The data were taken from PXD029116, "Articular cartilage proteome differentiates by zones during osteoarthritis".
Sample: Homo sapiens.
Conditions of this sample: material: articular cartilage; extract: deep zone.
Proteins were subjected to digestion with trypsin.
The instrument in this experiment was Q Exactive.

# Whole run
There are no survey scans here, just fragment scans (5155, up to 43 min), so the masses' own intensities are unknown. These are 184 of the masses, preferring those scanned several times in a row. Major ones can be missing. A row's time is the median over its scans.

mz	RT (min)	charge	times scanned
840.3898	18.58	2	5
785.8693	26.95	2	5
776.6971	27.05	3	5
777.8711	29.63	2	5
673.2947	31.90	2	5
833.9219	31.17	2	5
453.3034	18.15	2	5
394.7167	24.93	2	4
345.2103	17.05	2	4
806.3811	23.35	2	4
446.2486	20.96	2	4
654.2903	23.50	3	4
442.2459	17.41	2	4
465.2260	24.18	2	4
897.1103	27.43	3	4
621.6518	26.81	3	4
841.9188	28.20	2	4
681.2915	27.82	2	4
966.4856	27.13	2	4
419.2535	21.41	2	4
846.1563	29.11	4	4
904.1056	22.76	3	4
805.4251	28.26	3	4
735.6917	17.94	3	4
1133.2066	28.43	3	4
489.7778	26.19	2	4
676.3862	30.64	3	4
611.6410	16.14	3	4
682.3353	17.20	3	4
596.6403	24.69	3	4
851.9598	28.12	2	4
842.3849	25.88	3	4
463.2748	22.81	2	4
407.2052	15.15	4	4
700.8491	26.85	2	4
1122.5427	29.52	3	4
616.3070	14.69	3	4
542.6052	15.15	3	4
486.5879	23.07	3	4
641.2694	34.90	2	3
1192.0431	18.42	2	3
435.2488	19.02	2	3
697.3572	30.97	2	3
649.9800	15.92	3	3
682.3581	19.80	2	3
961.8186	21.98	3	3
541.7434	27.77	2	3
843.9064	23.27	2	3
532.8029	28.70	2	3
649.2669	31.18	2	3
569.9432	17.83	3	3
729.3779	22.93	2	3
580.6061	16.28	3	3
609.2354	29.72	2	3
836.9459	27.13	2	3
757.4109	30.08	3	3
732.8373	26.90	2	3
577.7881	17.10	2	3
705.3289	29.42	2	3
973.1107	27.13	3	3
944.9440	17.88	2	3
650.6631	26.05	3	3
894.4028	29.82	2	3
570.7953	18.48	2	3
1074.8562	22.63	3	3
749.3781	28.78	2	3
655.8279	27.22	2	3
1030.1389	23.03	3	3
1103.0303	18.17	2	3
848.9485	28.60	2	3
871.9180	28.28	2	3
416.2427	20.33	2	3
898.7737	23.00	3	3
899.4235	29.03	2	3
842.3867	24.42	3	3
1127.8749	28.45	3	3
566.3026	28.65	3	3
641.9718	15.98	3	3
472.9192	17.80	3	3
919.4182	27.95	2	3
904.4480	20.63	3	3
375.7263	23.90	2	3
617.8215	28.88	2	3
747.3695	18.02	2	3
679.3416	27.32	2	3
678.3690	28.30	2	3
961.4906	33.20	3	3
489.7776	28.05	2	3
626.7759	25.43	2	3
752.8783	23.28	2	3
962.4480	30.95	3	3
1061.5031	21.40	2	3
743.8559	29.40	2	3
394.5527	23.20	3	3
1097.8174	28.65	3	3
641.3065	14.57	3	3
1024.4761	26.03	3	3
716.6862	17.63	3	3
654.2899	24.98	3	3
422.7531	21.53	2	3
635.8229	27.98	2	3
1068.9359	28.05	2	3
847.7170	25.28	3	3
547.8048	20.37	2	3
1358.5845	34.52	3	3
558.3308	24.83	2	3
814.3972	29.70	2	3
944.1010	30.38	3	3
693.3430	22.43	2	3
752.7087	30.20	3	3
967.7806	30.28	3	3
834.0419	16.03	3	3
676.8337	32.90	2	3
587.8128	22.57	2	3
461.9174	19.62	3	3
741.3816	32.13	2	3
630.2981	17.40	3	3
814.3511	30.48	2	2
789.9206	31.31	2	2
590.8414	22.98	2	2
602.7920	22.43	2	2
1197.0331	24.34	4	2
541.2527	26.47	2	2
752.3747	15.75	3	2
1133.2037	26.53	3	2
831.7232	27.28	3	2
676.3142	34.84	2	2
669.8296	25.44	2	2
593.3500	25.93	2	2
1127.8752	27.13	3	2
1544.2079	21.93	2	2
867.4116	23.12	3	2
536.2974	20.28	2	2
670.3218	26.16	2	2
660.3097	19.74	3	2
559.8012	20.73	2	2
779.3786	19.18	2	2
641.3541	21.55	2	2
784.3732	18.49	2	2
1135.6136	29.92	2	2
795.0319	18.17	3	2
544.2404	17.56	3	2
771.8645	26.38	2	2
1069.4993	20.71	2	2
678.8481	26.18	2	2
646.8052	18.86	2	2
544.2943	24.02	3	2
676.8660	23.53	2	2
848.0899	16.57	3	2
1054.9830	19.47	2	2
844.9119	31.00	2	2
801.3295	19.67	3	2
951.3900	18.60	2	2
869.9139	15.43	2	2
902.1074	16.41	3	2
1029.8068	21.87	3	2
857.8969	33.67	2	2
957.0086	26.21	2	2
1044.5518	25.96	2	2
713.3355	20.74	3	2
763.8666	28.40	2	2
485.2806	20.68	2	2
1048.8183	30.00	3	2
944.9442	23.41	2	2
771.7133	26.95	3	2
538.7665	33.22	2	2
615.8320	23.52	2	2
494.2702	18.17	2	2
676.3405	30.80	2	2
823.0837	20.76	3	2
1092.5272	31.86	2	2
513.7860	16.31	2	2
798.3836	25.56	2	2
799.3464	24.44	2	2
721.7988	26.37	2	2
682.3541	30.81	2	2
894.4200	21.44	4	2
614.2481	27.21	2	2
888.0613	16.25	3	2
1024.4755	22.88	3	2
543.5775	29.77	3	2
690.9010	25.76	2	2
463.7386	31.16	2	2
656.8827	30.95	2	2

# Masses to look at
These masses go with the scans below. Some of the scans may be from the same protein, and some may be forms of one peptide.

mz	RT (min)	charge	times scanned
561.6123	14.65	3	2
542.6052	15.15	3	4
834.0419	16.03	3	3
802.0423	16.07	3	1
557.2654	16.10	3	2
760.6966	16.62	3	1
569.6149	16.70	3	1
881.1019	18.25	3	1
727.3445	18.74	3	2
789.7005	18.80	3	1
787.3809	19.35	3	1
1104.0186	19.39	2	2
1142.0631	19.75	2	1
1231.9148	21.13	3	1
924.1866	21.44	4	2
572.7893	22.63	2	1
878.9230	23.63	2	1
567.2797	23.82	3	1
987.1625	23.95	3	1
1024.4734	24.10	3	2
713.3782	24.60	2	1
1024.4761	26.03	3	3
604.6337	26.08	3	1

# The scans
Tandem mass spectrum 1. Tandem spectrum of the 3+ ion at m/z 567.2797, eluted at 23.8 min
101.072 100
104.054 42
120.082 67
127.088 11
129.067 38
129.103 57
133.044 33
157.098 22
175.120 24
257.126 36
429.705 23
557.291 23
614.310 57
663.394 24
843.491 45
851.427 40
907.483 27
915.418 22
Peak labels: [(101.072, "a2"), (614.310, "y6"), (129.103, "internal GV-28"), (104.054, "imm. M"), (851.427, "y9-64"), (129.067, "b2"), (257.126, "b3"), (175.120, "y1"), (557.291, "y5"), (429.705, "y8^2+"), (157.098, "internal GV"), (915.418, "y9")]
Call: GAQLGVMQGPM(+15.99)GPMGPR, possible; alternatively GAQLGVMQGP(+15.99)MGPMGPR, possible
These differ only in where the modification sits.
Protein: Collagen alpha-1(II) chain (COL2A1, P02458)

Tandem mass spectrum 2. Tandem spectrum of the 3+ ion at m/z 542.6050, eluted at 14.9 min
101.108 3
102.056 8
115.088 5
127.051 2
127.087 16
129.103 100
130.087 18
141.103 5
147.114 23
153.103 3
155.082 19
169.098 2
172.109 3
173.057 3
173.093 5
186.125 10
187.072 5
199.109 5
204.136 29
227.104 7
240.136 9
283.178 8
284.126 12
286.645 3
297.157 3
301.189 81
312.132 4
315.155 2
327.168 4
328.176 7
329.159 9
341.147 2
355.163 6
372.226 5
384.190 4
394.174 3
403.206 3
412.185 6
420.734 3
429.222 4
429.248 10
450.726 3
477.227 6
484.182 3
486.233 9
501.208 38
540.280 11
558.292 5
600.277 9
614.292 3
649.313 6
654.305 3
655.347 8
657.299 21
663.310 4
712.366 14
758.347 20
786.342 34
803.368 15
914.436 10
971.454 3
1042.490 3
Peak labels: [(129.103, "y1-18"), (301.189, "y3"), (501.208, "b5"), (786.342, "b8"), (204.136, "y2"), (147.114, "y1"), (657.299, "b7"), (758.347, "a8"), (155.082, "internal GP"), (130.087, "y1-17"), (127.087, "internal GP-28"), (712.366, "y8"), (284.126, "internal GPE"), (540.280, "y6-18"), (429.248, "y5"), (186.125, "y2-18"), (914.436, "b9"), (486.233, "b10^2+"), (329.159, "b3"), (600.277, "b6"), (655.347, "y7"), (283.178, "y3-18"), (102.056, "imm. E"), (227.104, "internal PE"), (328.176, "y7^2+"), (355.163, "internal PEGA"), (477.227, "b10-18^2+"), (141.103, "internal AP-28"), (372.226, "y4"), (558.292, "y6"), (187.072, "internal GE"), (199.109, "internal PE-28"), (663.310, "b14^2+"), (312.132, "b3-17"), (654.305, "b14-18^2+"), (173.057, "b2"), (484.182, "b5-17"), (101.108, "imm. K"), (971.454, "b10"), (420.734, "y9^2+"), (341.147, "internal GPEG"), (169.098, "internal AP")]
Call: GDRGDVGEKGPEGAPGK, confident
Protein: Collagen alpha-1(II) chain (COL2A1, P02458)

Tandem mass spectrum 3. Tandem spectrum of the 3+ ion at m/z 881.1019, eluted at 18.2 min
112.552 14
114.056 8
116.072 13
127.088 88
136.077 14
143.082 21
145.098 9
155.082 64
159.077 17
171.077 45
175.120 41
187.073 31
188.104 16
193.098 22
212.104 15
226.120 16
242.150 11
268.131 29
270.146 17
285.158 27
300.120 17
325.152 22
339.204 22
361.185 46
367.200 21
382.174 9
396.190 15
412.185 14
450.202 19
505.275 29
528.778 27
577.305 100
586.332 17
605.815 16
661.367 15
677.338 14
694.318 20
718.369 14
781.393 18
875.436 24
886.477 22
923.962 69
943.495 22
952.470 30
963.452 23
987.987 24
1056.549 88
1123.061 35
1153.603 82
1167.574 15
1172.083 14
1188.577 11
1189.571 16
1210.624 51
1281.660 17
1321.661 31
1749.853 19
Peak labels: none
Call: no peptide assigned

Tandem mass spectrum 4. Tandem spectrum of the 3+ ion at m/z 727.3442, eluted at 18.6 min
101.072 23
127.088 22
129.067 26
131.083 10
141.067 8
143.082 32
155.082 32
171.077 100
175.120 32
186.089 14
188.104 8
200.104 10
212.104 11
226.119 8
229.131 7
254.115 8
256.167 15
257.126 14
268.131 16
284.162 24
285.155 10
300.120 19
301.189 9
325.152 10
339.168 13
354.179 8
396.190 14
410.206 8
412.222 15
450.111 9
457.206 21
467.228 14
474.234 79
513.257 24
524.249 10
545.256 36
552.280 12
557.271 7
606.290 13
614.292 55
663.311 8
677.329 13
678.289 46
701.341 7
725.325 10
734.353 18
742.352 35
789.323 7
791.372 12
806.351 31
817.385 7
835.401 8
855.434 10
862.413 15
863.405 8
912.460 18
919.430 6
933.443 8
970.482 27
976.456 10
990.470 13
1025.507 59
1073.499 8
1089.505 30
Peak labels: [(474.234, "y4"), (1025.507, "y10-64"), (614.292, "y6-64"), (678.289, "y6"), (545.256, "y10^2+"), (742.352, "y7-64"), (175.120, "y1"), (806.351, "y7"), (1089.505, "y10"), (129.067, "b2"), (284.162, "internal P(+15.99)GL"), (513.257, "y10-64^2+"), (101.072, "a2"), (457.206, "y4-17"), (300.120, "internal P(+15.99)GE"), (734.353, "b9"), (912.460, "y9-64"), (268.131, "internal GPP(+15.99)"), (862.413, "b11"), (412.222, "internal P(+15.99)GLQ"), (467.228, "b6"), (257.126, "b4"), (339.168, "internal AGPP(+15.99)"), (990.470, "b13"), (791.372, "b10"), (524.249, "b7"), (325.152, "internal GPP(+15.99)G"), (976.456, "y9"), (200.104, "b3"), (855.434, "y8-64"), (933.443, "b12"), (1073.499, "b14-18"), (410.206, "internal PP(+15.99)GAA"), (354.179, "b5"), (226.119, "internal AGP"), (229.131, "a4"), (789.323, "y7-17"), (557.271, "y5-64"), (919.430, "y8")]
Call: GAAGPP(+15.99)GPP(+15.99)GAAGTP(+15.99)GLQGM(+15.99)P(+15.99)GER, likely
Protein: Collagen alpha-1(III) chain (COL3A1, P02461), if the peptide is right

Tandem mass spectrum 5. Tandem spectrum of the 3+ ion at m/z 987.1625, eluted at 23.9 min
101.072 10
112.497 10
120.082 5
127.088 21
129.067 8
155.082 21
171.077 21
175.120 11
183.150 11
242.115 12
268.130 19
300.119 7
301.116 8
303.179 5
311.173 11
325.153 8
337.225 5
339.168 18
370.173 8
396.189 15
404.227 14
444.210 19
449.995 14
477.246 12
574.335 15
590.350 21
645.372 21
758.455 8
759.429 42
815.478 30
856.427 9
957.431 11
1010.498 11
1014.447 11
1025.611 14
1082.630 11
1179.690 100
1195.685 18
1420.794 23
Peak labels: [(1179.690, "y13"), (815.478, "y9"), (1420.794, "y16"), (155.082, "internal PG"), (590.350, "y13^2+"), (127.088, "internal PG-28"), (171.077, "internal P(+15.99)G"), (645.372, "y7"), (339.168, "internal P(+15.99)GAP"), (574.335, "y6"), (396.189, "internal P(+15.99)GAPG"), (1025.611, "y11"), (404.227, "y4"), (242.115, "internal QP(+15.99)"), (1082.630, "y12"), (175.120, "y1"), (101.072, "imm. Q"), (758.455, "y8"), (301.116, "b4"), (129.067, "internal AG"), (370.173, "internal AGQP(+15.99)"), (300.119, "internal P(+15.99)GE"), (303.179, "y3")]
Call: GDAGQP(+15.99)GEKGSP(+15.99)GAQGP(+15.99)P(+15.99)GAPGPLGIAGITGAR, unlikely
Protein: Collagen alpha-1(III) chain (COL3A1, P02461), if the peptide is right

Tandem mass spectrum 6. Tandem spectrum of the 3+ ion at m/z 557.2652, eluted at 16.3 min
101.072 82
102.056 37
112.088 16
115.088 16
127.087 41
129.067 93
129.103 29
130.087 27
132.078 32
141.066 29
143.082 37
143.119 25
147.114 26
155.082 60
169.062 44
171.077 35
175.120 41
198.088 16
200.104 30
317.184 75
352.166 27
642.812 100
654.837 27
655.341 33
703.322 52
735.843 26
Peak labels: [(642.812, "y13^2+"), (129.067, "b2"), (101.072, "a2"), (155.082, "internal PG"), (703.322, "y7"), (127.087, "internal PG-28"), (175.120, "y1"), (102.056, "imm. E"), (143.082, "internal AA"), (200.104, "b3"), (352.166, "y7^2+"), (735.843, "y15^2+"), (115.088, "internal AA-28"), (112.088, "imm. R-17"), (198.088, "y3^2+")]
Call: GAAGEPGRDGVPGGPGM(+31.99)R, unlikely
Protein: Collagen alpha-1(III) chain (COL3A1, P02461), if the peptide is right

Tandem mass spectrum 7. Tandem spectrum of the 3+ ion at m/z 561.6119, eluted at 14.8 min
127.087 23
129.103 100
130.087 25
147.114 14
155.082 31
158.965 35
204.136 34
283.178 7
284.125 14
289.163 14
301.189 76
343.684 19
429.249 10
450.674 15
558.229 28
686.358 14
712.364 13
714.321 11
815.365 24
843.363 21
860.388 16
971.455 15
Against scan 2, the neutral mass is about 57.02 Da heavier. Recurring here: that scan's y1, y2, y3, y5 and y8. Moved by the same mass: that scan's b5 to 558.229, b7 to 714.321, b8 to 843.363, b9 to 971.455.
Peak labels: [(129.103, "y1-18"), (301.189, "y3"), (204.136, "y2"), (155.082, "internal GP"), (558.229, "b5"), (130.087, "y1-17"), (815.365, "a8"), (127.087, "internal GP-28"), (843.363, "b8"), (971.455, "b9"), (147.114, "y1"), (284.125, "internal GPE"), (712.364, "y8"), (714.321, "b7"), (429.249, "y5"), (283.178, "y3-18")]
Call: (+57.02)-GDRGDVGEKGPEGAPGK, likely
Protein: Collagen alpha-1(II) chain (COL2A1, P02458), if the peptide is right

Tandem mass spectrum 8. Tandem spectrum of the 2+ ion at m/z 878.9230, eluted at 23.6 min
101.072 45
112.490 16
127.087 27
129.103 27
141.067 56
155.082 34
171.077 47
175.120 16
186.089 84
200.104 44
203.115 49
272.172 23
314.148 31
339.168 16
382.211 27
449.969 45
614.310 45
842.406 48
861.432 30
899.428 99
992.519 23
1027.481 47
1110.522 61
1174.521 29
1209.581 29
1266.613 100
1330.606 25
Peak labels: [(1266.613, "y13-64"), (899.428, "y9"), (186.089, "b3"), (1110.522, "y11-64"), (842.406, "y8"), (1027.481, "y10"), (614.310, "y6"), (101.072, "imm. Q"), (314.148, "b4"), (1174.521, "y11"), (1330.606, "y13"), (272.172, "y2"), (175.120, "y1")]
Call: GGAQLGVM(+15.99)QGPMGPMGPR, confident
Protein: Collagen alpha-1(II) chain (COL2A1, P02458)

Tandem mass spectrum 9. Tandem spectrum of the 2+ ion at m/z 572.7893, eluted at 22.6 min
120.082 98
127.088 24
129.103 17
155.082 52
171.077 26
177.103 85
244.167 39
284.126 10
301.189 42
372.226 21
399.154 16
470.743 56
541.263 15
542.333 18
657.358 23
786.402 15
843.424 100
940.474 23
Peak labels: [(843.424, "y9"), (120.082, "imm. F"), (177.103, "a2"), (470.743, "y10^2+"), (155.082, "internal PG"), (301.189, "y3"), (244.167, "y2"), (127.088, "internal PG-28"), (940.474, "y10"), (657.358, "y7"), (372.226, "y4"), (542.333, "y6"), (129.103, "y1-18"), (399.154, "internal PGQ(+0.98)D"), (786.402, "y8"), (284.126, "internal PGQ(+0.98)")]
Call: GFPGQ(+0.98)DGLAGPK, confident
Protein: Collagen alpha-1(II) chain (COL2A1, P02458)

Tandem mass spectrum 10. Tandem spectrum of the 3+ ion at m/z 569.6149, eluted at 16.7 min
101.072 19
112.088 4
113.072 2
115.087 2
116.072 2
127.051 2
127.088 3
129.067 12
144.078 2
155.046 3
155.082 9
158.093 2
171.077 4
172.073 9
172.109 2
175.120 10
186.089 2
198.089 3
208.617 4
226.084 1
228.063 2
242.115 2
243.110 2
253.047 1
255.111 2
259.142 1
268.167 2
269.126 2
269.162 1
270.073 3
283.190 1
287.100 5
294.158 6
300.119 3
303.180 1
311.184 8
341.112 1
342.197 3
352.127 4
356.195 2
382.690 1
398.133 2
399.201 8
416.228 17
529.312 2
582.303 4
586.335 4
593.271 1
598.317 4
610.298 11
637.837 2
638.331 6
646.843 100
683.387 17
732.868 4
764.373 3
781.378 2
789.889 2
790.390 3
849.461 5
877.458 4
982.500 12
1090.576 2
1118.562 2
Peak labels: [(646.843, "y13^2+"), (101.072, "a2"), (416.228, "y4"), (683.387, "y7"), (982.500, "y10"), (129.067, "b2"), (610.298, "internal PGRP(+15.99)GE"), (175.120, "y1"), (172.073, "internal NG"), (155.082, "internal PG"), (399.201, "y4-17"), (311.184, "internal PGR"), (638.331, "y13-17^2+"), (287.100, "internal NGD"), (112.088, "imm. R-17"), (732.868, "y15^2+"), (171.077, "internal P(+15.99)G"), (208.617, "y4^2+"), (598.317, "y12^2+"), (586.335, "y6"), (127.088, "internal PG-28"), (790.390, "y16^2+ 13C"), (342.197, "y7^2+"), (300.119, "internal P(+15.99)GE"), (789.889, "y16^2+"), (637.837, "y13-18^2+"), (398.133, "b5-17"), (781.378, "y16-17^2+"), (186.089, "internal AN"), (243.110, "b3"), (158.093, "y1-17"), (529.312, "y5"), (242.115, "internal P(+15.99)GA"), (268.167, "internal PGL"), (144.078, "internal NG-28"), (303.180, "y3"), (226.084, "b3-17")]
Call: GANGDPGRP(+15.99)GEPGLP(+15.99)GAR, likely
Protein: Collagen alpha-1(II) chain (COL2A1, P02458), if the peptide is right

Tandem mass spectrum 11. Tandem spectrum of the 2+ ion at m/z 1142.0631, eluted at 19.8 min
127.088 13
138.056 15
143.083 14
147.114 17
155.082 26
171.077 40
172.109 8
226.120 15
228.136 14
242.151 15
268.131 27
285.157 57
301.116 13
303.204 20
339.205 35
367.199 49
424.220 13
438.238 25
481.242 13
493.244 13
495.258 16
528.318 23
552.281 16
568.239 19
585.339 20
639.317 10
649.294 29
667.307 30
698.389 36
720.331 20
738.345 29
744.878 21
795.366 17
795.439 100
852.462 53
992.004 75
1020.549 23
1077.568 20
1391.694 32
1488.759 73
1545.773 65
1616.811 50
Peak labels: [(795.439, "y8"), (992.004, "y23^2+"), (1488.759, "y17"), (1545.773, "y18"), (285.157, "internal QGV"), (852.462, "y9"), (1616.811, "y19"), (367.199, "internal PP(+15.99)GV"), (171.077, "internal P(+15.99)G"), (698.389, "y7"), (1391.694, "y16"), (667.307, "b8"), (738.345, "b9"), (649.294, "b8-18"), (268.131, "internal GPP(+15.99)"), (155.082, "internal GP"), (438.238, "internal PP(+15.99)GVA"), (528.318, "y5"), (1020.549, "y11"), (744.878, "y17^2+"), (720.331, "b9-18"), (303.204, "y3"), (1077.568, "y12"), (585.339, "y6"), (568.239, "b7"), (795.366, "b10"), (147.114, "y1"), (495.258, "internal PP(+15.99)GVAG"), (552.281, "internal P(+15.99)GPQGV"), (226.120, "internal PQ"), (143.083, "internal P(+15.99)G-28"), (228.136, "internal GVA"), (301.116, "b4"), (493.244, "internal PP(+15.99)GPQ"), (127.088, "internal GP-28"), (639.317, "a8")]
Call: GEGGPP(+15.99)GVAGPP(+15.99)GGSGPAGPP(+15.99)GPQGVK, likely
Protein: Collagen alpha-1(III) chain (COL3A1, P02461), if the peptide is right

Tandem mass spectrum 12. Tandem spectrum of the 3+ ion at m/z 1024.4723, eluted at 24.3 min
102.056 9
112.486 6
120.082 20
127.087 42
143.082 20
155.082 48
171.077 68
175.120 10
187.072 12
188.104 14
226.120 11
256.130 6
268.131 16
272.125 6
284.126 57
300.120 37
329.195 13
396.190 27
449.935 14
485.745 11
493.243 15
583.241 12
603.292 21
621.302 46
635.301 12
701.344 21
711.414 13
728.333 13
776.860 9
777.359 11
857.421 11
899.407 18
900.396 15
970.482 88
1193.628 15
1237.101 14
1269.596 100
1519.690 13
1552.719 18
Peak labels: [(1269.596, "y13"), (970.482, "y10"), (171.077, "internal P(+15.99)G"), (284.126, "internal PGE"), (155.082, "b2"), (621.302, "b8"), (127.087, "a2"), (300.120, "internal GEP(+15.99)"), (396.190, "internal P(+15.99)GPQ"), (701.344, "y7"), (603.292, "b8-18"), (120.082, "imm. F"), (143.082, "internal P(+15.99)G-28"), (1552.719, "y16"), (268.131, "b3"), (493.243, "b6"), (1519.690, "b17"), (329.195, "y3"), (728.333, "y15^2+"), (583.241, "internal PGEP(+15.99)GE"), (635.301, "y13^2+"), (187.072, "internal GE"), (777.359, "y16^2+ 13C"), (485.745, "y10^2+"), (226.120, "internal PQ"), (175.120, "y1"), (776.860, "y16^2+"), (102.056, "imm. E")]
Call: GPP(+15.99)GPAGAP(+15.99)GPQGFQGNPGEP(+15.99)GEP(+15.99)GVSGPMGPR, unlikely
Protein: Collagen alpha-1(II) chain (COL2A1, P02458), if the peptide is right

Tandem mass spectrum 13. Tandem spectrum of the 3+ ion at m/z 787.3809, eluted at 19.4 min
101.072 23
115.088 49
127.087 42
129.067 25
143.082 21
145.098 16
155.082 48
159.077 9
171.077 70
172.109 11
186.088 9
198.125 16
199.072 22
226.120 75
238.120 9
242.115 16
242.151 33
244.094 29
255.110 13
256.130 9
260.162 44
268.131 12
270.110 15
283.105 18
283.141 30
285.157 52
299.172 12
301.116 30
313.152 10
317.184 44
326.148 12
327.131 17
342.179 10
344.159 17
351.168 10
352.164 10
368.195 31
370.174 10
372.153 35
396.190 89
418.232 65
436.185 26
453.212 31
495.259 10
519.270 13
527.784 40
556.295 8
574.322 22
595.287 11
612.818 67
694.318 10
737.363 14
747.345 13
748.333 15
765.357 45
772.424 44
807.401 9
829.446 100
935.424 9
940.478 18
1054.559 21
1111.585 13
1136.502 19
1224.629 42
Peak labels: [(829.446, "y9"), (396.190, "internal P(+15.99)GPQ"), (612.818, "y13^2+"), (418.232, "y4"), (260.162, "y2"), (772.424, "y8"), (317.184, "y3"), (1224.629, "y13"), (527.784, "y11^2+"), (372.153, "b5"), (242.151, "y2-18"), (453.212, "internal P(+15.99)GPQG"), (301.116, "b4"), (283.141, "internal GPQ"), (244.094, "b3"), (101.072, "imm. Q"), (574.322, "y6"), (1054.559, "y11"), (1136.502, "b14"), (283.105, "b4-18"), (940.478, "y10-17"), (344.159, "a5"), (242.115, "internal GAP(+15.99)"), (519.270, "y11-17^2+"), (1111.585, "y12"), (299.172, "y3-18"), (268.131, "internal P(+15.99)GP"), (370.174, "internal QGPS"), (313.152, "internal AGAP(+15.99)"), (256.130, "internal GPT"), (238.120, "internal GPT-18"), (556.295, "y12^2+")]
Call: GDAGAP(+15.99)GPQGPSGAP(+15.99)GPQGPTGVTGP(+15.99)K, unlikely
Protein: Collagen alpha-1(II) chain (COL2A1, P02458), if the peptide is right

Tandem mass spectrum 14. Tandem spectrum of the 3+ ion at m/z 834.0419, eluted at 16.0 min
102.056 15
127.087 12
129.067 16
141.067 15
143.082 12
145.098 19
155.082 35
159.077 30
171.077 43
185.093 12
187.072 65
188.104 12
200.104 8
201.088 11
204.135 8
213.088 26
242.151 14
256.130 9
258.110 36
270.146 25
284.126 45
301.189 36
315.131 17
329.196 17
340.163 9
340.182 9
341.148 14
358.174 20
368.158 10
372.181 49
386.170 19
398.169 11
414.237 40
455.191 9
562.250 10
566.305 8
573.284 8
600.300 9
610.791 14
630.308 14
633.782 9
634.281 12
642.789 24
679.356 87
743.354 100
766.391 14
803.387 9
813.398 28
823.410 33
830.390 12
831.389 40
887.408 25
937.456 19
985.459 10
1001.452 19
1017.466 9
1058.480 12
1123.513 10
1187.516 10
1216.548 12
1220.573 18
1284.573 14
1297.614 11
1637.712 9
Peak labels: [(743.354, "y7"), (187.072, "b2"), (372.181, "y7^2+"), (284.126, "internal P(+15.99)GP(+15.99)"), (414.237, "internal VKGE"), (258.110, "b3"), (159.077, "a2"), (887.408, "y9"), (270.146, "internal P(+15.99)GV"), (358.174, "a5"), (1001.452, "y10"), (386.170, "b5"), (329.196, "y3"), (315.131, "b4"), (102.056, "imm. E"), (630.308, "y6"), (830.390, "y8"), (368.158, "b5-18"), (1187.516, "y12"), (573.284, "y5"), (200.104, "internal AGA")]
Call: GEAGAP(+15.99)GVKGESGSP(+15.99)GENGSP(+15.99)GP(+15.99)MGPR, unlikely; alternatively GEAGAP(+15.99)GVKGESGSP(+15.99)GENGSP(+15.99)GPM(+15.99)GPR, unlikely
These differ only in where the modification sits.
Protein: Collagen alpha-1(II) chain (COL2A1, P02458), if the peptide is right

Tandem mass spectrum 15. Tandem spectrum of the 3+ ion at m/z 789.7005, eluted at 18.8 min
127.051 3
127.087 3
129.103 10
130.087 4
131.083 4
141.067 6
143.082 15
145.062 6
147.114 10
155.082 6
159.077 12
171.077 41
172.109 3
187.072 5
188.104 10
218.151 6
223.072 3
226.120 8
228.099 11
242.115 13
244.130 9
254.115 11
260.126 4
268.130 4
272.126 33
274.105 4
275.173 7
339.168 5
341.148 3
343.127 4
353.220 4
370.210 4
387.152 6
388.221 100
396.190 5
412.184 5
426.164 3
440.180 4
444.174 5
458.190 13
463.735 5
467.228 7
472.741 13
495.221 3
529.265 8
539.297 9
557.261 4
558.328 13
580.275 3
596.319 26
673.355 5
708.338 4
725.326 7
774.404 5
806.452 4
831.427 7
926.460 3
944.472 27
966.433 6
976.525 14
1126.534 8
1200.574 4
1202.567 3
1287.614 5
Peak labels: [(388.221, "y4"), (171.077, "internal P(+15.99)G"), (272.126, "a3"), (944.472, "y10"), (143.082, "internal P(+15.99)G-28"), (458.190, "b5"), (242.115, "internal GSP"), (558.328, "y6"), (472.741, "y10^2+"), (159.077, "a2"), (228.099, "internal NP(+15.99)"), (147.114, "y1"), (129.103, "y1-18"), (226.120, "internal GPA"), (275.173, "y3"), (831.427, "y9"), (387.152, "internal P(+15.99)GTD"), (218.151, "y2"), (145.062, "internal GS"), (155.082, "internal PG"), (339.168, "internal SPGP"), (444.174, "internal P(+15.99)GTDG"), (673.355, "y7"), (412.184, "internal P(+15.99)GSPG"), (463.735, "y10-18^2+"), (187.072, "b2"), (774.404, "y8"), (557.261, "internal P(+15.99)GTDGI"), (370.210, "y4-18"), (274.105, "internal GTD"), (130.087, "y1-17"), (440.180, "b5-18"), (926.460, "y10-18"), (127.087, "internal PG-28"), (1202.567, "y13"), (127.051, "internal GS-18")]
Call: GEP(+15.99)GTP(+15.99)GSPGPAGASGNP(+15.99)GTDGIP(+15.99)GAK, unlikely; alternatively GEP(+15.99)GTPGSP(+15.99)GPAGASGNP(+15.99)GTDGIP(+15.99)GAK, unlikely
These differ only in where the modification sits.
Protein: Collagen alpha-1(II) chain (COL2A1, P02458), if the peptide is right

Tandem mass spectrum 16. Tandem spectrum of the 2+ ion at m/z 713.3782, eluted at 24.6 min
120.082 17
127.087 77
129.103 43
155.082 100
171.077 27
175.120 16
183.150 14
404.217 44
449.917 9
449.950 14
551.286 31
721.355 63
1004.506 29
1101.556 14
Peak labels: [(155.082, "b2"), (127.087, "a2"), (721.355, "y7"), (404.217, "y4"), (129.103, "y1-18"), (551.286, "y5"), (1004.506, "y10"), (171.077, "internal P(+15.99)G"), (120.082, "imm. F"), (1101.556, "y11")]
Call: GPIGPP(+15.99)GIP(+15.99)GFP(+15.99)GSK, possible
Protein: Collagen alpha-1(X) chain (COL10A1, Q03692), if the peptide is right

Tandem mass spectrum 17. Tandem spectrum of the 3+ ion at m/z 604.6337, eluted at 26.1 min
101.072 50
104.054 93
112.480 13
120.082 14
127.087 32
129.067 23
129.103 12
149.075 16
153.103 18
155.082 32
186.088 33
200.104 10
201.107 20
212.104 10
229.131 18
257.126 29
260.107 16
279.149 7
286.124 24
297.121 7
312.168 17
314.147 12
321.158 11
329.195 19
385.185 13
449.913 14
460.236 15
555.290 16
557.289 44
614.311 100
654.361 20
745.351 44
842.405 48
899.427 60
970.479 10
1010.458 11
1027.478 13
Against scan 8, this peptide measures about 55.05 Da heavier. The peaks in common include scan 8's y6, y8, y9 and y10.
Peak labels: [(614.311, "y6"), (104.054, "imm. M"), (899.427, "y9"), (101.072, "a2"), (842.405, "y8"), (745.351, "y7"), (557.289, "y5"), (186.088, "b3"), (155.082, "internal GP"), (127.087, "internal GP-28"), (257.126, "b4"), (286.124, "internal GPM"), (129.067, "b2"), (654.361, "b8"), (329.195, "y3"), (229.131, "a4"), (312.168, "y3-17"), (260.107, "internal MQ"), (555.290, "b7"), (460.236, "y4"), (385.185, "b5"), (1027.478, "y10"), (314.147, "internal GGAQ"), (1010.458, "y10-17"), (200.104, "internal AQ"), (970.479, "b11"), (279.149, "y5^2+")]
Call: AGGAQLGVMQGPMGPMGPR, confident
Protein: Collagen alpha-1(II) chain (COL2A1, P02458)

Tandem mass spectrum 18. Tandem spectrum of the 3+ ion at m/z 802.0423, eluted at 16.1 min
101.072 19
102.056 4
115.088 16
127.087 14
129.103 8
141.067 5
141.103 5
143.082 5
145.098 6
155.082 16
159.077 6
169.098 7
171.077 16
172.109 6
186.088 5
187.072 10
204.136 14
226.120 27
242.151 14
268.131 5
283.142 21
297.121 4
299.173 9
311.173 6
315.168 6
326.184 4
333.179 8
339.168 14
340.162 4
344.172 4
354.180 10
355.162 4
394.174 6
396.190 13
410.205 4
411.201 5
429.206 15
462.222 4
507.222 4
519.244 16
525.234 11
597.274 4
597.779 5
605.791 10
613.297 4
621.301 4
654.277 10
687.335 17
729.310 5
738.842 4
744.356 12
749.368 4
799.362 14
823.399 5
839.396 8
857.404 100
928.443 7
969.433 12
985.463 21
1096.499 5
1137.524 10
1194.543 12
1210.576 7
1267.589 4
Peak labels: [(857.404, "y9"), (226.120, "internal PQ"), (985.463, "y11"), (283.142, "internal GPQ"), (101.072, "imm. Q"), (687.335, "y7"), (171.077, "internal GP(+15.99)"), (519.244, "y5"), (155.082, "internal GP"), (429.206, "y9^2+"), (799.362, "b8"), (204.136, "y2"), (339.168, "internal P(+15.99)GPA"), (127.087, "internal GP-28"), (242.151, "internal P(+15.99)K"), (396.190, "internal P(+15.99)GPAG"), (744.356, "y8"), (1194.543, "b13"), (969.433, "b10"), (525.234, "b11-17^2+"), (354.180, "internal AGPQ"), (605.791, "y13^2+"), (187.072, "b2"), (1137.524, "b12"), (299.173, "internal GP(+15.99)K"), (129.103, "y1-18"), (333.179, "y3"), (839.396, "y9-18"), (1210.576, "y13"), (928.443, "y10"), (169.098, "internal PA"), (315.168, "y3-18"), (159.077, "a2"), (141.103, "internal PA-28"), (268.131, "internal P(+15.99)GP"), (186.088, "internal QG"), (597.779, "b13^2+"), (1096.499, "y12-17"), (143.082, "internal GP(+15.99)-28"), (738.842, "b16^2+"), (344.172, "y7^2+"), (340.162, "internal GPQG"), (613.297, "b6"), (597.274, "y13-17^2+"), (462.222, "y4"), (355.162, "internal PAGE"), (102.056, "imm. E"), (297.121, "b3-18"), (1267.589, "y14")]
Call: GEQGP(+15.99)KGEP(+15.99)GPAGPQGAP(+15.99)GPAGEEGK, likely
Protein: Collagen alpha-1(II) chain (COL2A1, P02458), if the peptide is right

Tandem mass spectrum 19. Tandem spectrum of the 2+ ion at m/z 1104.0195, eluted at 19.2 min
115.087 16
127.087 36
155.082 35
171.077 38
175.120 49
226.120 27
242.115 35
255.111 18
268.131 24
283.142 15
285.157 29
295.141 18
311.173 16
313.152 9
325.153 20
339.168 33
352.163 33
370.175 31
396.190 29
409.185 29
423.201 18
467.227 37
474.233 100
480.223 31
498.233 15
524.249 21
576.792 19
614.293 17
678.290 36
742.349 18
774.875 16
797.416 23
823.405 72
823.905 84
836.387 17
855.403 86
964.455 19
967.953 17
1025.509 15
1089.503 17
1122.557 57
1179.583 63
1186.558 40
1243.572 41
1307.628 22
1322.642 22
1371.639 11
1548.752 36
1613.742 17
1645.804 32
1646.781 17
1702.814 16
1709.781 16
Peak labels: [(474.233, "y4"), (855.403, "y17^2+"), (823.905, "y17-64^2+ 13C"), (823.405, "y17-64^2+"), (1179.583, "y12-64"), (1122.557, "y11-64"), (175.120, "y1"), (1243.572, "y12"), (1186.558, "y11"), (467.227, "internal PP(+15.99)GAQ"), (1548.752, "y16-64"), (678.290, "y6"), (242.115, "internal SGP"), (339.168, "internal AGPP(+15.99)"), (352.163, "b5-18"), (1645.804, "y17-64"), (370.175, "b5"), (480.223, "b7-18"), (396.190, "internal QGPP(+15.99)"), (226.120, "internal GPA"), (268.131, "internal GPP(+15.99)"), (524.249, "internal PP(+15.99)GAQG"), (325.153, "internal GPP(+15.99)G"), (964.455, "b12"), (742.349, "y7-64"), (255.111, "b4-18"), (423.201, "b6-18"), (967.953, "y20^2+"), (614.293, "y6-64"), (1089.503, "y10"), (836.387, "b11"), (1709.781, "y17"), (1702.814, "y18-64"), (283.142, "internal QGP"), (498.233, "b7"), (1025.509, "y10-64"), (1371.639, "y13"), (313.152, "internal ASGP")]
Call: GASGPAGPP(+15.99)GAQGPP(+15.99)GLQGM(+15.99)P(+15.99)GER, unlikely
Protein: Collagen alpha-1(II) chain (COL2A1, P02458), if the peptide is right

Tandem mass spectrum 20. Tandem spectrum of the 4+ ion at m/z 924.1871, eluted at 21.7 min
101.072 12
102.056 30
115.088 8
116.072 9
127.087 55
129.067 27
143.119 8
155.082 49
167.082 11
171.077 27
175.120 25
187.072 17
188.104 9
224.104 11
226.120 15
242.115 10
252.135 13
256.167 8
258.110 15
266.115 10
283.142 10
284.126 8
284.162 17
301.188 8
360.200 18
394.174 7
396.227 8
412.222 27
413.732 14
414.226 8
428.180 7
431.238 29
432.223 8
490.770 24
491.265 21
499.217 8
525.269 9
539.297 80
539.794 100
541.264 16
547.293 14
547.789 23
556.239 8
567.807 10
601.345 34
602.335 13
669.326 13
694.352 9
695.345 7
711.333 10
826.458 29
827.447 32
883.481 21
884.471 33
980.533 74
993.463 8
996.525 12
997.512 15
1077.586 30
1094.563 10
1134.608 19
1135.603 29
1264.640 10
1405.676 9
Peak labels: [(539.794, "y11^2+ 13C"), (539.297, "y11^2+"), (980.533, "y10"), (601.345, "y6"), (102.056, "imm. E"), (1077.586, "y11"), (826.458, "y8"), (431.238, "y4"), (412.222, "internal P(+15.99)GLQ"), (129.067, "b2"), (175.120, "y1"), (490.770, "y10^2+"), (883.481, "y9"), (1134.608, "y12"), (360.200, "y3"), (284.162, "internal P(+15.99)GL"), (541.264, "b6"), (258.110, "b3"), (226.120, "internal GPA"), (413.732, "y8^2+"), (669.326, "b7"), (252.135, "internal GPP"), (101.072, "a2"), (224.104, "internal GPS-18"), (567.807, "y12^2+"), (242.115, "internal GPS"), (283.142, "internal QGP"), (266.115, "internal EGP-18"), (525.269, "internal PP(+15.99)GEK"), (284.126, "internal EGP"), (396.227, "internal LQGP"), (499.217, "internal PSGAEG"), (428.180, "b5")]
Call: AGEP(+15.99)GLQGPAGPP(+15.99)GEKGEP(+15.99)GDDGPSGAEGPPGPQGLAGQR, unlikely
Protein: Collagen alpha-1(II) chain (COL2A1, P02458), if the peptide is right

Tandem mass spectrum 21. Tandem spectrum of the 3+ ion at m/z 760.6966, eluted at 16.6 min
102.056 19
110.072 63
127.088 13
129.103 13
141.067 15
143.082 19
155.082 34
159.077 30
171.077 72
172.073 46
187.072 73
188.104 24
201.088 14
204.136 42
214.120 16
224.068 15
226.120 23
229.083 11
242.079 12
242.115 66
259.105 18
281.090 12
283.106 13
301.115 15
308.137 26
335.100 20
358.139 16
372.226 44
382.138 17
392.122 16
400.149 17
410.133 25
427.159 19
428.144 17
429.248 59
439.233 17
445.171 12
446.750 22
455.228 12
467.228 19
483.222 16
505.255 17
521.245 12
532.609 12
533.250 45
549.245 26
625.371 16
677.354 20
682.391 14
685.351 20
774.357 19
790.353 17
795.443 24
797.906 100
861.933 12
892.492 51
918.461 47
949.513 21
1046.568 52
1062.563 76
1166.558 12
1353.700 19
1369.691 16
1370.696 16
Peak labels: [(797.906, "y18^2+"), (1062.563, "y12"), (187.072, "b2"), (171.077, "internal P(+15.99)G"), (242.115, "internal P(+15.99)GA"), (110.072, "imm. H"), (429.248, "y5"), (892.492, "y10"), (918.461, "y21^2+"), (172.073, "internal NG"), (533.250, "internal PGAP(+15.99)GH"), (372.226, "y4"), (204.136, "y2"), (155.082, "internal PG"), (159.077, "a2"), (308.137, "internal P(+15.99)GH"), (795.443, "y9"), (226.120, "internal GAP"), (446.750, "y10^2+"), (949.513, "y11"), (685.351, "y15^2+"), (102.056, "imm. E"), (467.228, "internal P(+15.99)GAPGA"), (143.082, "internal P(+15.99)G-28"), (427.159, "b5-18"), (259.105, "internal NGS"), (428.144, "b5-17"), (1370.696, "y15 13C"), (1369.691, "y15"), (625.371, "y7"), (358.139, "b4"), (301.115, "b3"), (682.391, "y8"), (201.088, "internal SP(+15.99)"), (129.103, "y1-18"), (283.106, "b3-18"), (127.088, "internal PG-28"), (445.171, "b5"), (861.933, "y20^2+")]
Call: GENGSP(+15.99)GAPGAP(+15.99)GHP(+15.99)GPP(+15.99)GPVGPAGK, unlikely; alternatively GENGSP(+15.99)GAP(+15.99)GAPGHP(+15.99)GPP(+15.99)GPVGPAGK, unlikely; alternatively GENGSP(+15.99)GAP(+15.99)GAP(+15.99)GHPGPP(+15.99)GPVGPAGK, unlikely
These differ only in where the modification sits.
Protein: Collagen alpha-1(III) chain (COL3A1, P02461), if the peptide is right

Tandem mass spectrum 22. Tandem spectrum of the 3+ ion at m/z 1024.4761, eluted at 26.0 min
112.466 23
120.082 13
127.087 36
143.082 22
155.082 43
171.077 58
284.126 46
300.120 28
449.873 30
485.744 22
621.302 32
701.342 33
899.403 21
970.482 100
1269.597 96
Peak labels: [(970.482, "y10"), (1269.597, "y13"), (171.077, "internal P(+15.99)G"), (155.082, "b2"), (127.087, "a2"), (701.342, "y7"), (621.302, "b8"), (300.120, "internal P(+15.99)GE"), (143.082, "internal P(+15.99)G-28"), (485.744, "y10^2+"), (120.082, "imm. F")]
Call: GPP(+15.99)GPAGAPGPQGFQGNP(+15.99)GEP(+15.99)GEP(+15.99)GVSGPMGPR, unlikely; alternatively GPP(+15.99)GPAGAP(+15.99)GPQGFQGNPGEP(+15.99)GEP(+15.99)GVSGPMGPR, unlikely
These differ only in where the modification sits.
Protein: Collagen alpha-1(II) chain (COL2A1, P02458), if the peptide is right

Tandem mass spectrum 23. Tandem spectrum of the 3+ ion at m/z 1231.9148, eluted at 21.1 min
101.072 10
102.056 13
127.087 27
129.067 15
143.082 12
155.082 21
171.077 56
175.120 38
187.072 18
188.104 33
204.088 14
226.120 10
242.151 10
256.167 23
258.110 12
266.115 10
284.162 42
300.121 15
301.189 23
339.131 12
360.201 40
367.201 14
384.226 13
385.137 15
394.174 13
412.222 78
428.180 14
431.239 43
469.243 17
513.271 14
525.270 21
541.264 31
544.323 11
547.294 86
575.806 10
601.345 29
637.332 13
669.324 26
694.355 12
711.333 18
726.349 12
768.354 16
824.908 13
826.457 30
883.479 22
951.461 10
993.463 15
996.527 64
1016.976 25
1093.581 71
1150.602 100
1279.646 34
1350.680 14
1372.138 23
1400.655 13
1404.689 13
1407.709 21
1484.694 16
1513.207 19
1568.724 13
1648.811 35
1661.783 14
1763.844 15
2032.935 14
Peak labels: [(1150.602, "y12"), (547.294, "y11^2+"), (412.222, "internal P(+15.99)GLQ"), (1093.581, "y11"), (996.527, "y10"), (171.077, "internal P(+15.99)G"), (431.239, "y4"), (284.162, "internal P(+15.99)GL"), (360.201, "y3"), (175.120, "y1"), (1648.811, "y18"), (1279.646, "y13"), (541.264, "b6"), (826.457, "y8"), (601.345, "y6"), (127.087, "internal GP-28"), (669.324, "b7"), (1016.976, "y22^2+"), (1372.138, "y29^2+"), (883.479, "y9"), (1407.709, "y15"), (155.082, "internal GP"), (525.270, "internal PP(+15.99)GEK"), (1513.207, "y33^2+"), (187.072, "internal GE"), (469.243, "internal P(+15.99)GLQG"), (1484.694, "y32^2+"), (129.067, "b2"), (300.121, "internal GEP(+15.99)"), (385.137, "internal PGDD"), (1763.844, "y19"), (513.271, "a6"), (1350.680, "y14"), (2032.935, "y22"), (428.180, "b5"), (1661.783, "b18"), (102.056, "imm. E"), (824.908, "y18^2+"), (1400.655, "y30^2+"), (1568.724, "y34-17^2+"), (258.110, "b3"), (143.082, "internal P(+15.99)G-28"), (726.349, "b8"), (544.323, "y5"), (226.120, "internal PQ"), (951.461, "b11"), (101.072, "a2"), (575.806, "y12^2+"), (242.151, "internal LQ")]
Call: AGEP(+15.99)GLQGPAGPP(+15.99)GEKGEPGDDGPSGAEGPP(+15.99)GPQGLAGQR, likely
Protein: Collagen alpha-1(II) chain (COL2A1, P02458), if the peptide is right

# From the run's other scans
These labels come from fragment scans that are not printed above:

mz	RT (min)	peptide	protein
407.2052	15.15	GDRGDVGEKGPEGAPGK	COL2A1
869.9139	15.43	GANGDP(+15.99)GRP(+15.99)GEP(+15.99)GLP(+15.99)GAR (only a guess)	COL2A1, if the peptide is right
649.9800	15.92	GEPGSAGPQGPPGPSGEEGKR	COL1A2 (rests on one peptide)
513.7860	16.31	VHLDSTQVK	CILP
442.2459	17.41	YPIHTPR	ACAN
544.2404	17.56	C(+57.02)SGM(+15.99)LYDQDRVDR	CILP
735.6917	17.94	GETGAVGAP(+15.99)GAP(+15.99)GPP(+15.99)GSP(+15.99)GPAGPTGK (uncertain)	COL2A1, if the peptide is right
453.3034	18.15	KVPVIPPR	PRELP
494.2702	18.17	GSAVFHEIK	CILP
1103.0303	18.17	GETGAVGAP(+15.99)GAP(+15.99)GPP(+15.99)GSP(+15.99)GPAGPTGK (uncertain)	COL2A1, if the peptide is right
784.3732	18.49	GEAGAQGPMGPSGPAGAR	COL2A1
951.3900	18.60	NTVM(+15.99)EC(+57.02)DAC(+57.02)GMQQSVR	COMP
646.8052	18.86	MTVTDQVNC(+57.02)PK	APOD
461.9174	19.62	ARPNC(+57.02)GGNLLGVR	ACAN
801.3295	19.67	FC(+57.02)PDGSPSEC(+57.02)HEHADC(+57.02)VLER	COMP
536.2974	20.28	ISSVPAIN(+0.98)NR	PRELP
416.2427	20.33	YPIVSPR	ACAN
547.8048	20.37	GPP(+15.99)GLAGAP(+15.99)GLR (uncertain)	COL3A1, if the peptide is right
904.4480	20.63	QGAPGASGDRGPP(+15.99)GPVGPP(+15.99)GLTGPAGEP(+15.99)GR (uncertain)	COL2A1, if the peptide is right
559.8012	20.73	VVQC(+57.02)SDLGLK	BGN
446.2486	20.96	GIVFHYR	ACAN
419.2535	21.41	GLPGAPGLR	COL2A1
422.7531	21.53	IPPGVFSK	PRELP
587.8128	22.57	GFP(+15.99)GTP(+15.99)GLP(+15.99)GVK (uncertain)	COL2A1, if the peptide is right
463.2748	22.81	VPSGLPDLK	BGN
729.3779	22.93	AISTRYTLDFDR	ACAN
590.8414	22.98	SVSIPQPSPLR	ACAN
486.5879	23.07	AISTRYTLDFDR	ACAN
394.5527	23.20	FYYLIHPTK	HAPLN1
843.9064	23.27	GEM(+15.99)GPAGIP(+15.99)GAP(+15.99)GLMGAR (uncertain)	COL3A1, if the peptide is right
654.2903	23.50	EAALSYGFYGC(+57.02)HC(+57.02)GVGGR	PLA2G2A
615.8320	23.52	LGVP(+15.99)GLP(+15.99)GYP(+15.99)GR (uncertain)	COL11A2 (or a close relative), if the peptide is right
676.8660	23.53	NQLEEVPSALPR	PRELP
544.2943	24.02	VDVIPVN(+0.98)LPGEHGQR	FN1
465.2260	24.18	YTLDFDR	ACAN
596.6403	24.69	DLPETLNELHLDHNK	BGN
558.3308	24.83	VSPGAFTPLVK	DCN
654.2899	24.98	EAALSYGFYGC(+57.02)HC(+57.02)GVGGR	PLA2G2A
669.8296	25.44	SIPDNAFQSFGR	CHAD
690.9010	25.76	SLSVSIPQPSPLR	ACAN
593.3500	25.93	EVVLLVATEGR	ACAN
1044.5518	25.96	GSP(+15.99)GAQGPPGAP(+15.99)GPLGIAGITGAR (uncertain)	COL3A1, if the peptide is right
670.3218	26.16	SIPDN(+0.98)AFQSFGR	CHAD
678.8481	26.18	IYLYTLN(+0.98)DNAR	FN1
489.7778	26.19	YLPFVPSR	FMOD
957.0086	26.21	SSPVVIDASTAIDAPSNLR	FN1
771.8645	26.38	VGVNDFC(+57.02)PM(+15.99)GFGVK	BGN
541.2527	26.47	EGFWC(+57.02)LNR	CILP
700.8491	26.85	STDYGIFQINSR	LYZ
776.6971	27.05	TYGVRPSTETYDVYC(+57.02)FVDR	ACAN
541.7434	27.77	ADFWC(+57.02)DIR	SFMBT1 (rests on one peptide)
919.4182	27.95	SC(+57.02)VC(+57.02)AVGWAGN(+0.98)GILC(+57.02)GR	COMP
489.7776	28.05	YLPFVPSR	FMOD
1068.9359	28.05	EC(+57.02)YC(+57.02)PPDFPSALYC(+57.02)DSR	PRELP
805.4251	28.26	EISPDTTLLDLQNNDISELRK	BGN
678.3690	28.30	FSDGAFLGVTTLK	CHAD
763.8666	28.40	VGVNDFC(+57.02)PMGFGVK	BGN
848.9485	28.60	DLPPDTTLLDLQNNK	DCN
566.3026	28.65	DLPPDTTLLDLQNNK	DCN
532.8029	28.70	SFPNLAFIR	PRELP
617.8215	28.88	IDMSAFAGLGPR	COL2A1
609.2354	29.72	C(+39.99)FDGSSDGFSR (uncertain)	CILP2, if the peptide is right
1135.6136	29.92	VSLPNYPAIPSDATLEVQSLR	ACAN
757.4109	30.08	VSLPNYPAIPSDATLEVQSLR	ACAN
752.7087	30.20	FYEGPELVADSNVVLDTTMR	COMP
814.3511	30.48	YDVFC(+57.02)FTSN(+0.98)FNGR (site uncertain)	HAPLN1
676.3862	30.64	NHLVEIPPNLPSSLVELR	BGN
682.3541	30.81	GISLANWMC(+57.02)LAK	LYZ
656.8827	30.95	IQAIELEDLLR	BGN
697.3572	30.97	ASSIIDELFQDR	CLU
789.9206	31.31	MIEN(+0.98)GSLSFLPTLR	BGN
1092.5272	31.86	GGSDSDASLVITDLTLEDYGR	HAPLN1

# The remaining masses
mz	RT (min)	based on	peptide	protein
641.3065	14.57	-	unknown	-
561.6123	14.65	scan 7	(+57.02)-GDRGDVGEKGPEGAPGK (uncertain)	COL2A1, if the peptide is right
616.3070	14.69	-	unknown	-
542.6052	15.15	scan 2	GDRGDVGEKGPEGAPGK	COL2A1
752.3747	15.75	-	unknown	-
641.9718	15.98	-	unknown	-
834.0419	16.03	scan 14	GEAGAP(+15.99)GVKGESGSP(+15.99)GENGSP(+15.99)GP(+15.99)MGPR (only a guess)	COL2A1, if the peptide is right
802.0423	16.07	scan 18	GEQGP(+15.99)KGEP(+15.99)GPAGPQGAP(+15.99)GPAGEEGK (uncertain)	COL2A1, if the peptide is right
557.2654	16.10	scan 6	GAAGEPGRDGVPGGPGM(+31.99)R (only a guess)	COL3A1, if the peptide is right
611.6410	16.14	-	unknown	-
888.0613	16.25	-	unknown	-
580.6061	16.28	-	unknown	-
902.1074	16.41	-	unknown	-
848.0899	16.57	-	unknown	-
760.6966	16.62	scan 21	GENGSP(+15.99)GAPGAP(+15.99)GHP(+15.99)GPP(+15.99)GPVGPAGK (only a guess)	COL3A1, if the peptide is right
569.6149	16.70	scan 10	GANGDPGRP(+15.99)GEPGLP(+15.99)GAR (uncertain)	COL2A1, if the peptide is right
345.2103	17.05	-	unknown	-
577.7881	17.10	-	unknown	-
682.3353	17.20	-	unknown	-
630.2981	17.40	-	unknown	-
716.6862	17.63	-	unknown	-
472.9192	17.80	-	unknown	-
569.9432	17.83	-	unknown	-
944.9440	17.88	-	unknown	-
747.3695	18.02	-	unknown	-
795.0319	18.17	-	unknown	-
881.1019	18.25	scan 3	unknown	-
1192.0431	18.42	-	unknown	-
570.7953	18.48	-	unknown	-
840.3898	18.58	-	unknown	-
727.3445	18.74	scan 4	GAAGPP(+15.99)GPP(+15.99)GAAGTP(+15.99)GLQGM(+15.99)P(+15.99)GER (uncertain)	COL3A1, if the peptide is right
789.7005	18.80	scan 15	GEP(+15.99)GTP(+15.99)GSPGPAGASGNP(+15.99)GTDGIP(+15.99)GAK (only a guess)	COL2A1, if the peptide is right
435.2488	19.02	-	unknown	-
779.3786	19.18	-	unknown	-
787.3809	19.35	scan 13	GDAGAP(+15.99)GPQGPSGAP(+15.99)GPQGPTGVTGP(+15.99)K (only a guess)	COL2A1, if the peptide is right
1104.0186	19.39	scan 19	GASGPAGPP(+15.99)GAQGPP(+15.99)GLQGM(+15.99)P(+15.99)GER (only a guess)	COL2A1, if the peptide is right
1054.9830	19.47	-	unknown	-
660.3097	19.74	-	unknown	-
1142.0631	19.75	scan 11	GEGGPP(+15.99)GVAGPP(+15.99)GGSGPAGPP(+15.99)GPQGVK (uncertain)	COL3A1, if the peptide is right
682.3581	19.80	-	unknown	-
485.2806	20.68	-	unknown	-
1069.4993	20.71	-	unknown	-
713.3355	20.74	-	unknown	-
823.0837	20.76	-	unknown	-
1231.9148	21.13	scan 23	AGEP(+15.99)GLQGPAGPP(+15.99)GEKGEPGDDGPSGAEGPP(+15.99)GPQGLAGQR (uncertain)	COL2A1, if the peptide is right
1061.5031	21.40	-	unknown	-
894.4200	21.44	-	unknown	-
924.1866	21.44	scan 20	AGEP(+15.99)GLQGPAGPP(+15.99)GEKGEP(+15.99)GDDGPSGAEGPPGPQGLAGQR (only a guess)	COL2A1, if the peptide is right
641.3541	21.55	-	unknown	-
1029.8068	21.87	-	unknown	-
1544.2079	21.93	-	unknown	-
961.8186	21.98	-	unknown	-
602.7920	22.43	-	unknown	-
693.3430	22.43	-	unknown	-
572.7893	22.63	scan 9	GFPGQ(+0.98)DGLAGPK	COL2A1
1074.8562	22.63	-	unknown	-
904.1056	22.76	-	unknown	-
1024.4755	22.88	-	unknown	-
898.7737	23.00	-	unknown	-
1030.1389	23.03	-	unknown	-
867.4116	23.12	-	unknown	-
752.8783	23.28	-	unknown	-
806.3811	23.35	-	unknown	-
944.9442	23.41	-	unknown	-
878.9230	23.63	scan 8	GGAQLGVM(+15.99)QGPMGPMGPR	COL2A1
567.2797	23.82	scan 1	GAQLGVMQGPM(+15.99)GPMGPR (site uncertain)	COL2A1
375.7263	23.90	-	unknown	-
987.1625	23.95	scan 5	GDAGQP(+15.99)GEKGSP(+15.99)GAQGP(+15.99)P(+15.99)GAPGPLGIAGITGAR (only a guess)	COL3A1, if the peptide is right
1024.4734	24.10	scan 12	GPP(+15.99)GPAGAP(+15.99)GPQGFQGNPGEP(+15.99)GEP(+15.99)GVSGPMGPR (only a guess)	COL2A1, if the peptide is right
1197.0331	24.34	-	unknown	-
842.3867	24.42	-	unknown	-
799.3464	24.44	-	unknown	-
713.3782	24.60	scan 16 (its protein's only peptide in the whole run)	GPIGPP(+15.99)GIP(+15.99)GFP(+15.99)GSK (only a guess)	COL10A1, if the peptide is right (rests on one peptide)
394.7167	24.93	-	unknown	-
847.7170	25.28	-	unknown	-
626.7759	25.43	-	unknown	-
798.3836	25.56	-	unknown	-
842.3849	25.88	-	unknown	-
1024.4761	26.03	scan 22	GPP(+15.99)GPAGAPGPQGFQGNP(+15.99)GEP(+15.99)GEP(+15.99)GVSGPMGPR (only a guess)	COL2A1, if the peptide is right
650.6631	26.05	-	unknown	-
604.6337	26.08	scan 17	AGGAQLGVMQGPMGPMGPR	COL2A1
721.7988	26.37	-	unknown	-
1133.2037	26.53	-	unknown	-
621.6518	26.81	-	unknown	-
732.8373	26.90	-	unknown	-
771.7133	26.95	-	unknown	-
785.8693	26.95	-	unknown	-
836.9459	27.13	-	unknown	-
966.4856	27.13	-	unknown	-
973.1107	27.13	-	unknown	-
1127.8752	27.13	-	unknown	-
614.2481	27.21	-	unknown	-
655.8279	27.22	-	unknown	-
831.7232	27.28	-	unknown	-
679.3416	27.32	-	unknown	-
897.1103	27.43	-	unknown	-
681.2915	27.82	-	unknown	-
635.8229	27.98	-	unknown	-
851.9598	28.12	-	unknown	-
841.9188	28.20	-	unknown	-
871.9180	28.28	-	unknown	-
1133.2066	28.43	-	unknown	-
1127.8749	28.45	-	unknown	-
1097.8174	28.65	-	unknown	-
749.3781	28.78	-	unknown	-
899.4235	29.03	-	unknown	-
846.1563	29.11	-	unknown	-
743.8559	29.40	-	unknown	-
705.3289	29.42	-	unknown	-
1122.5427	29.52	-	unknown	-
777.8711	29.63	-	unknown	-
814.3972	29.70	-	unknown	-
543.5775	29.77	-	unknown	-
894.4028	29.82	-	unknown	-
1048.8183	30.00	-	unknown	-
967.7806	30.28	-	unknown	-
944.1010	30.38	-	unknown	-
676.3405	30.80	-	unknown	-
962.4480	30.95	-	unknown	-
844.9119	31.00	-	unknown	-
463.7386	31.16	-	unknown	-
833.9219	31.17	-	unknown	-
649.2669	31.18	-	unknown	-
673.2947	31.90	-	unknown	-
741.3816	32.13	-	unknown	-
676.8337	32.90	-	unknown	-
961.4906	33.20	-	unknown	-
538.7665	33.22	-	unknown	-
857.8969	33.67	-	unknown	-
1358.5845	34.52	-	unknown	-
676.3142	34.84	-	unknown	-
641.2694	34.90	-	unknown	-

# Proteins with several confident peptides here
- Scans 1, 2, 8, 9 and 17: 5 peptides of Collagen alpha-1(II) chain (COL2A1, P02458). These scans cover residues 191-209, 516-527 and 765-781 of its 1487 residues. Scans 7, 10, 12, 13, 14, 15, 18, 19, 20, 22 and 23 may belong here too.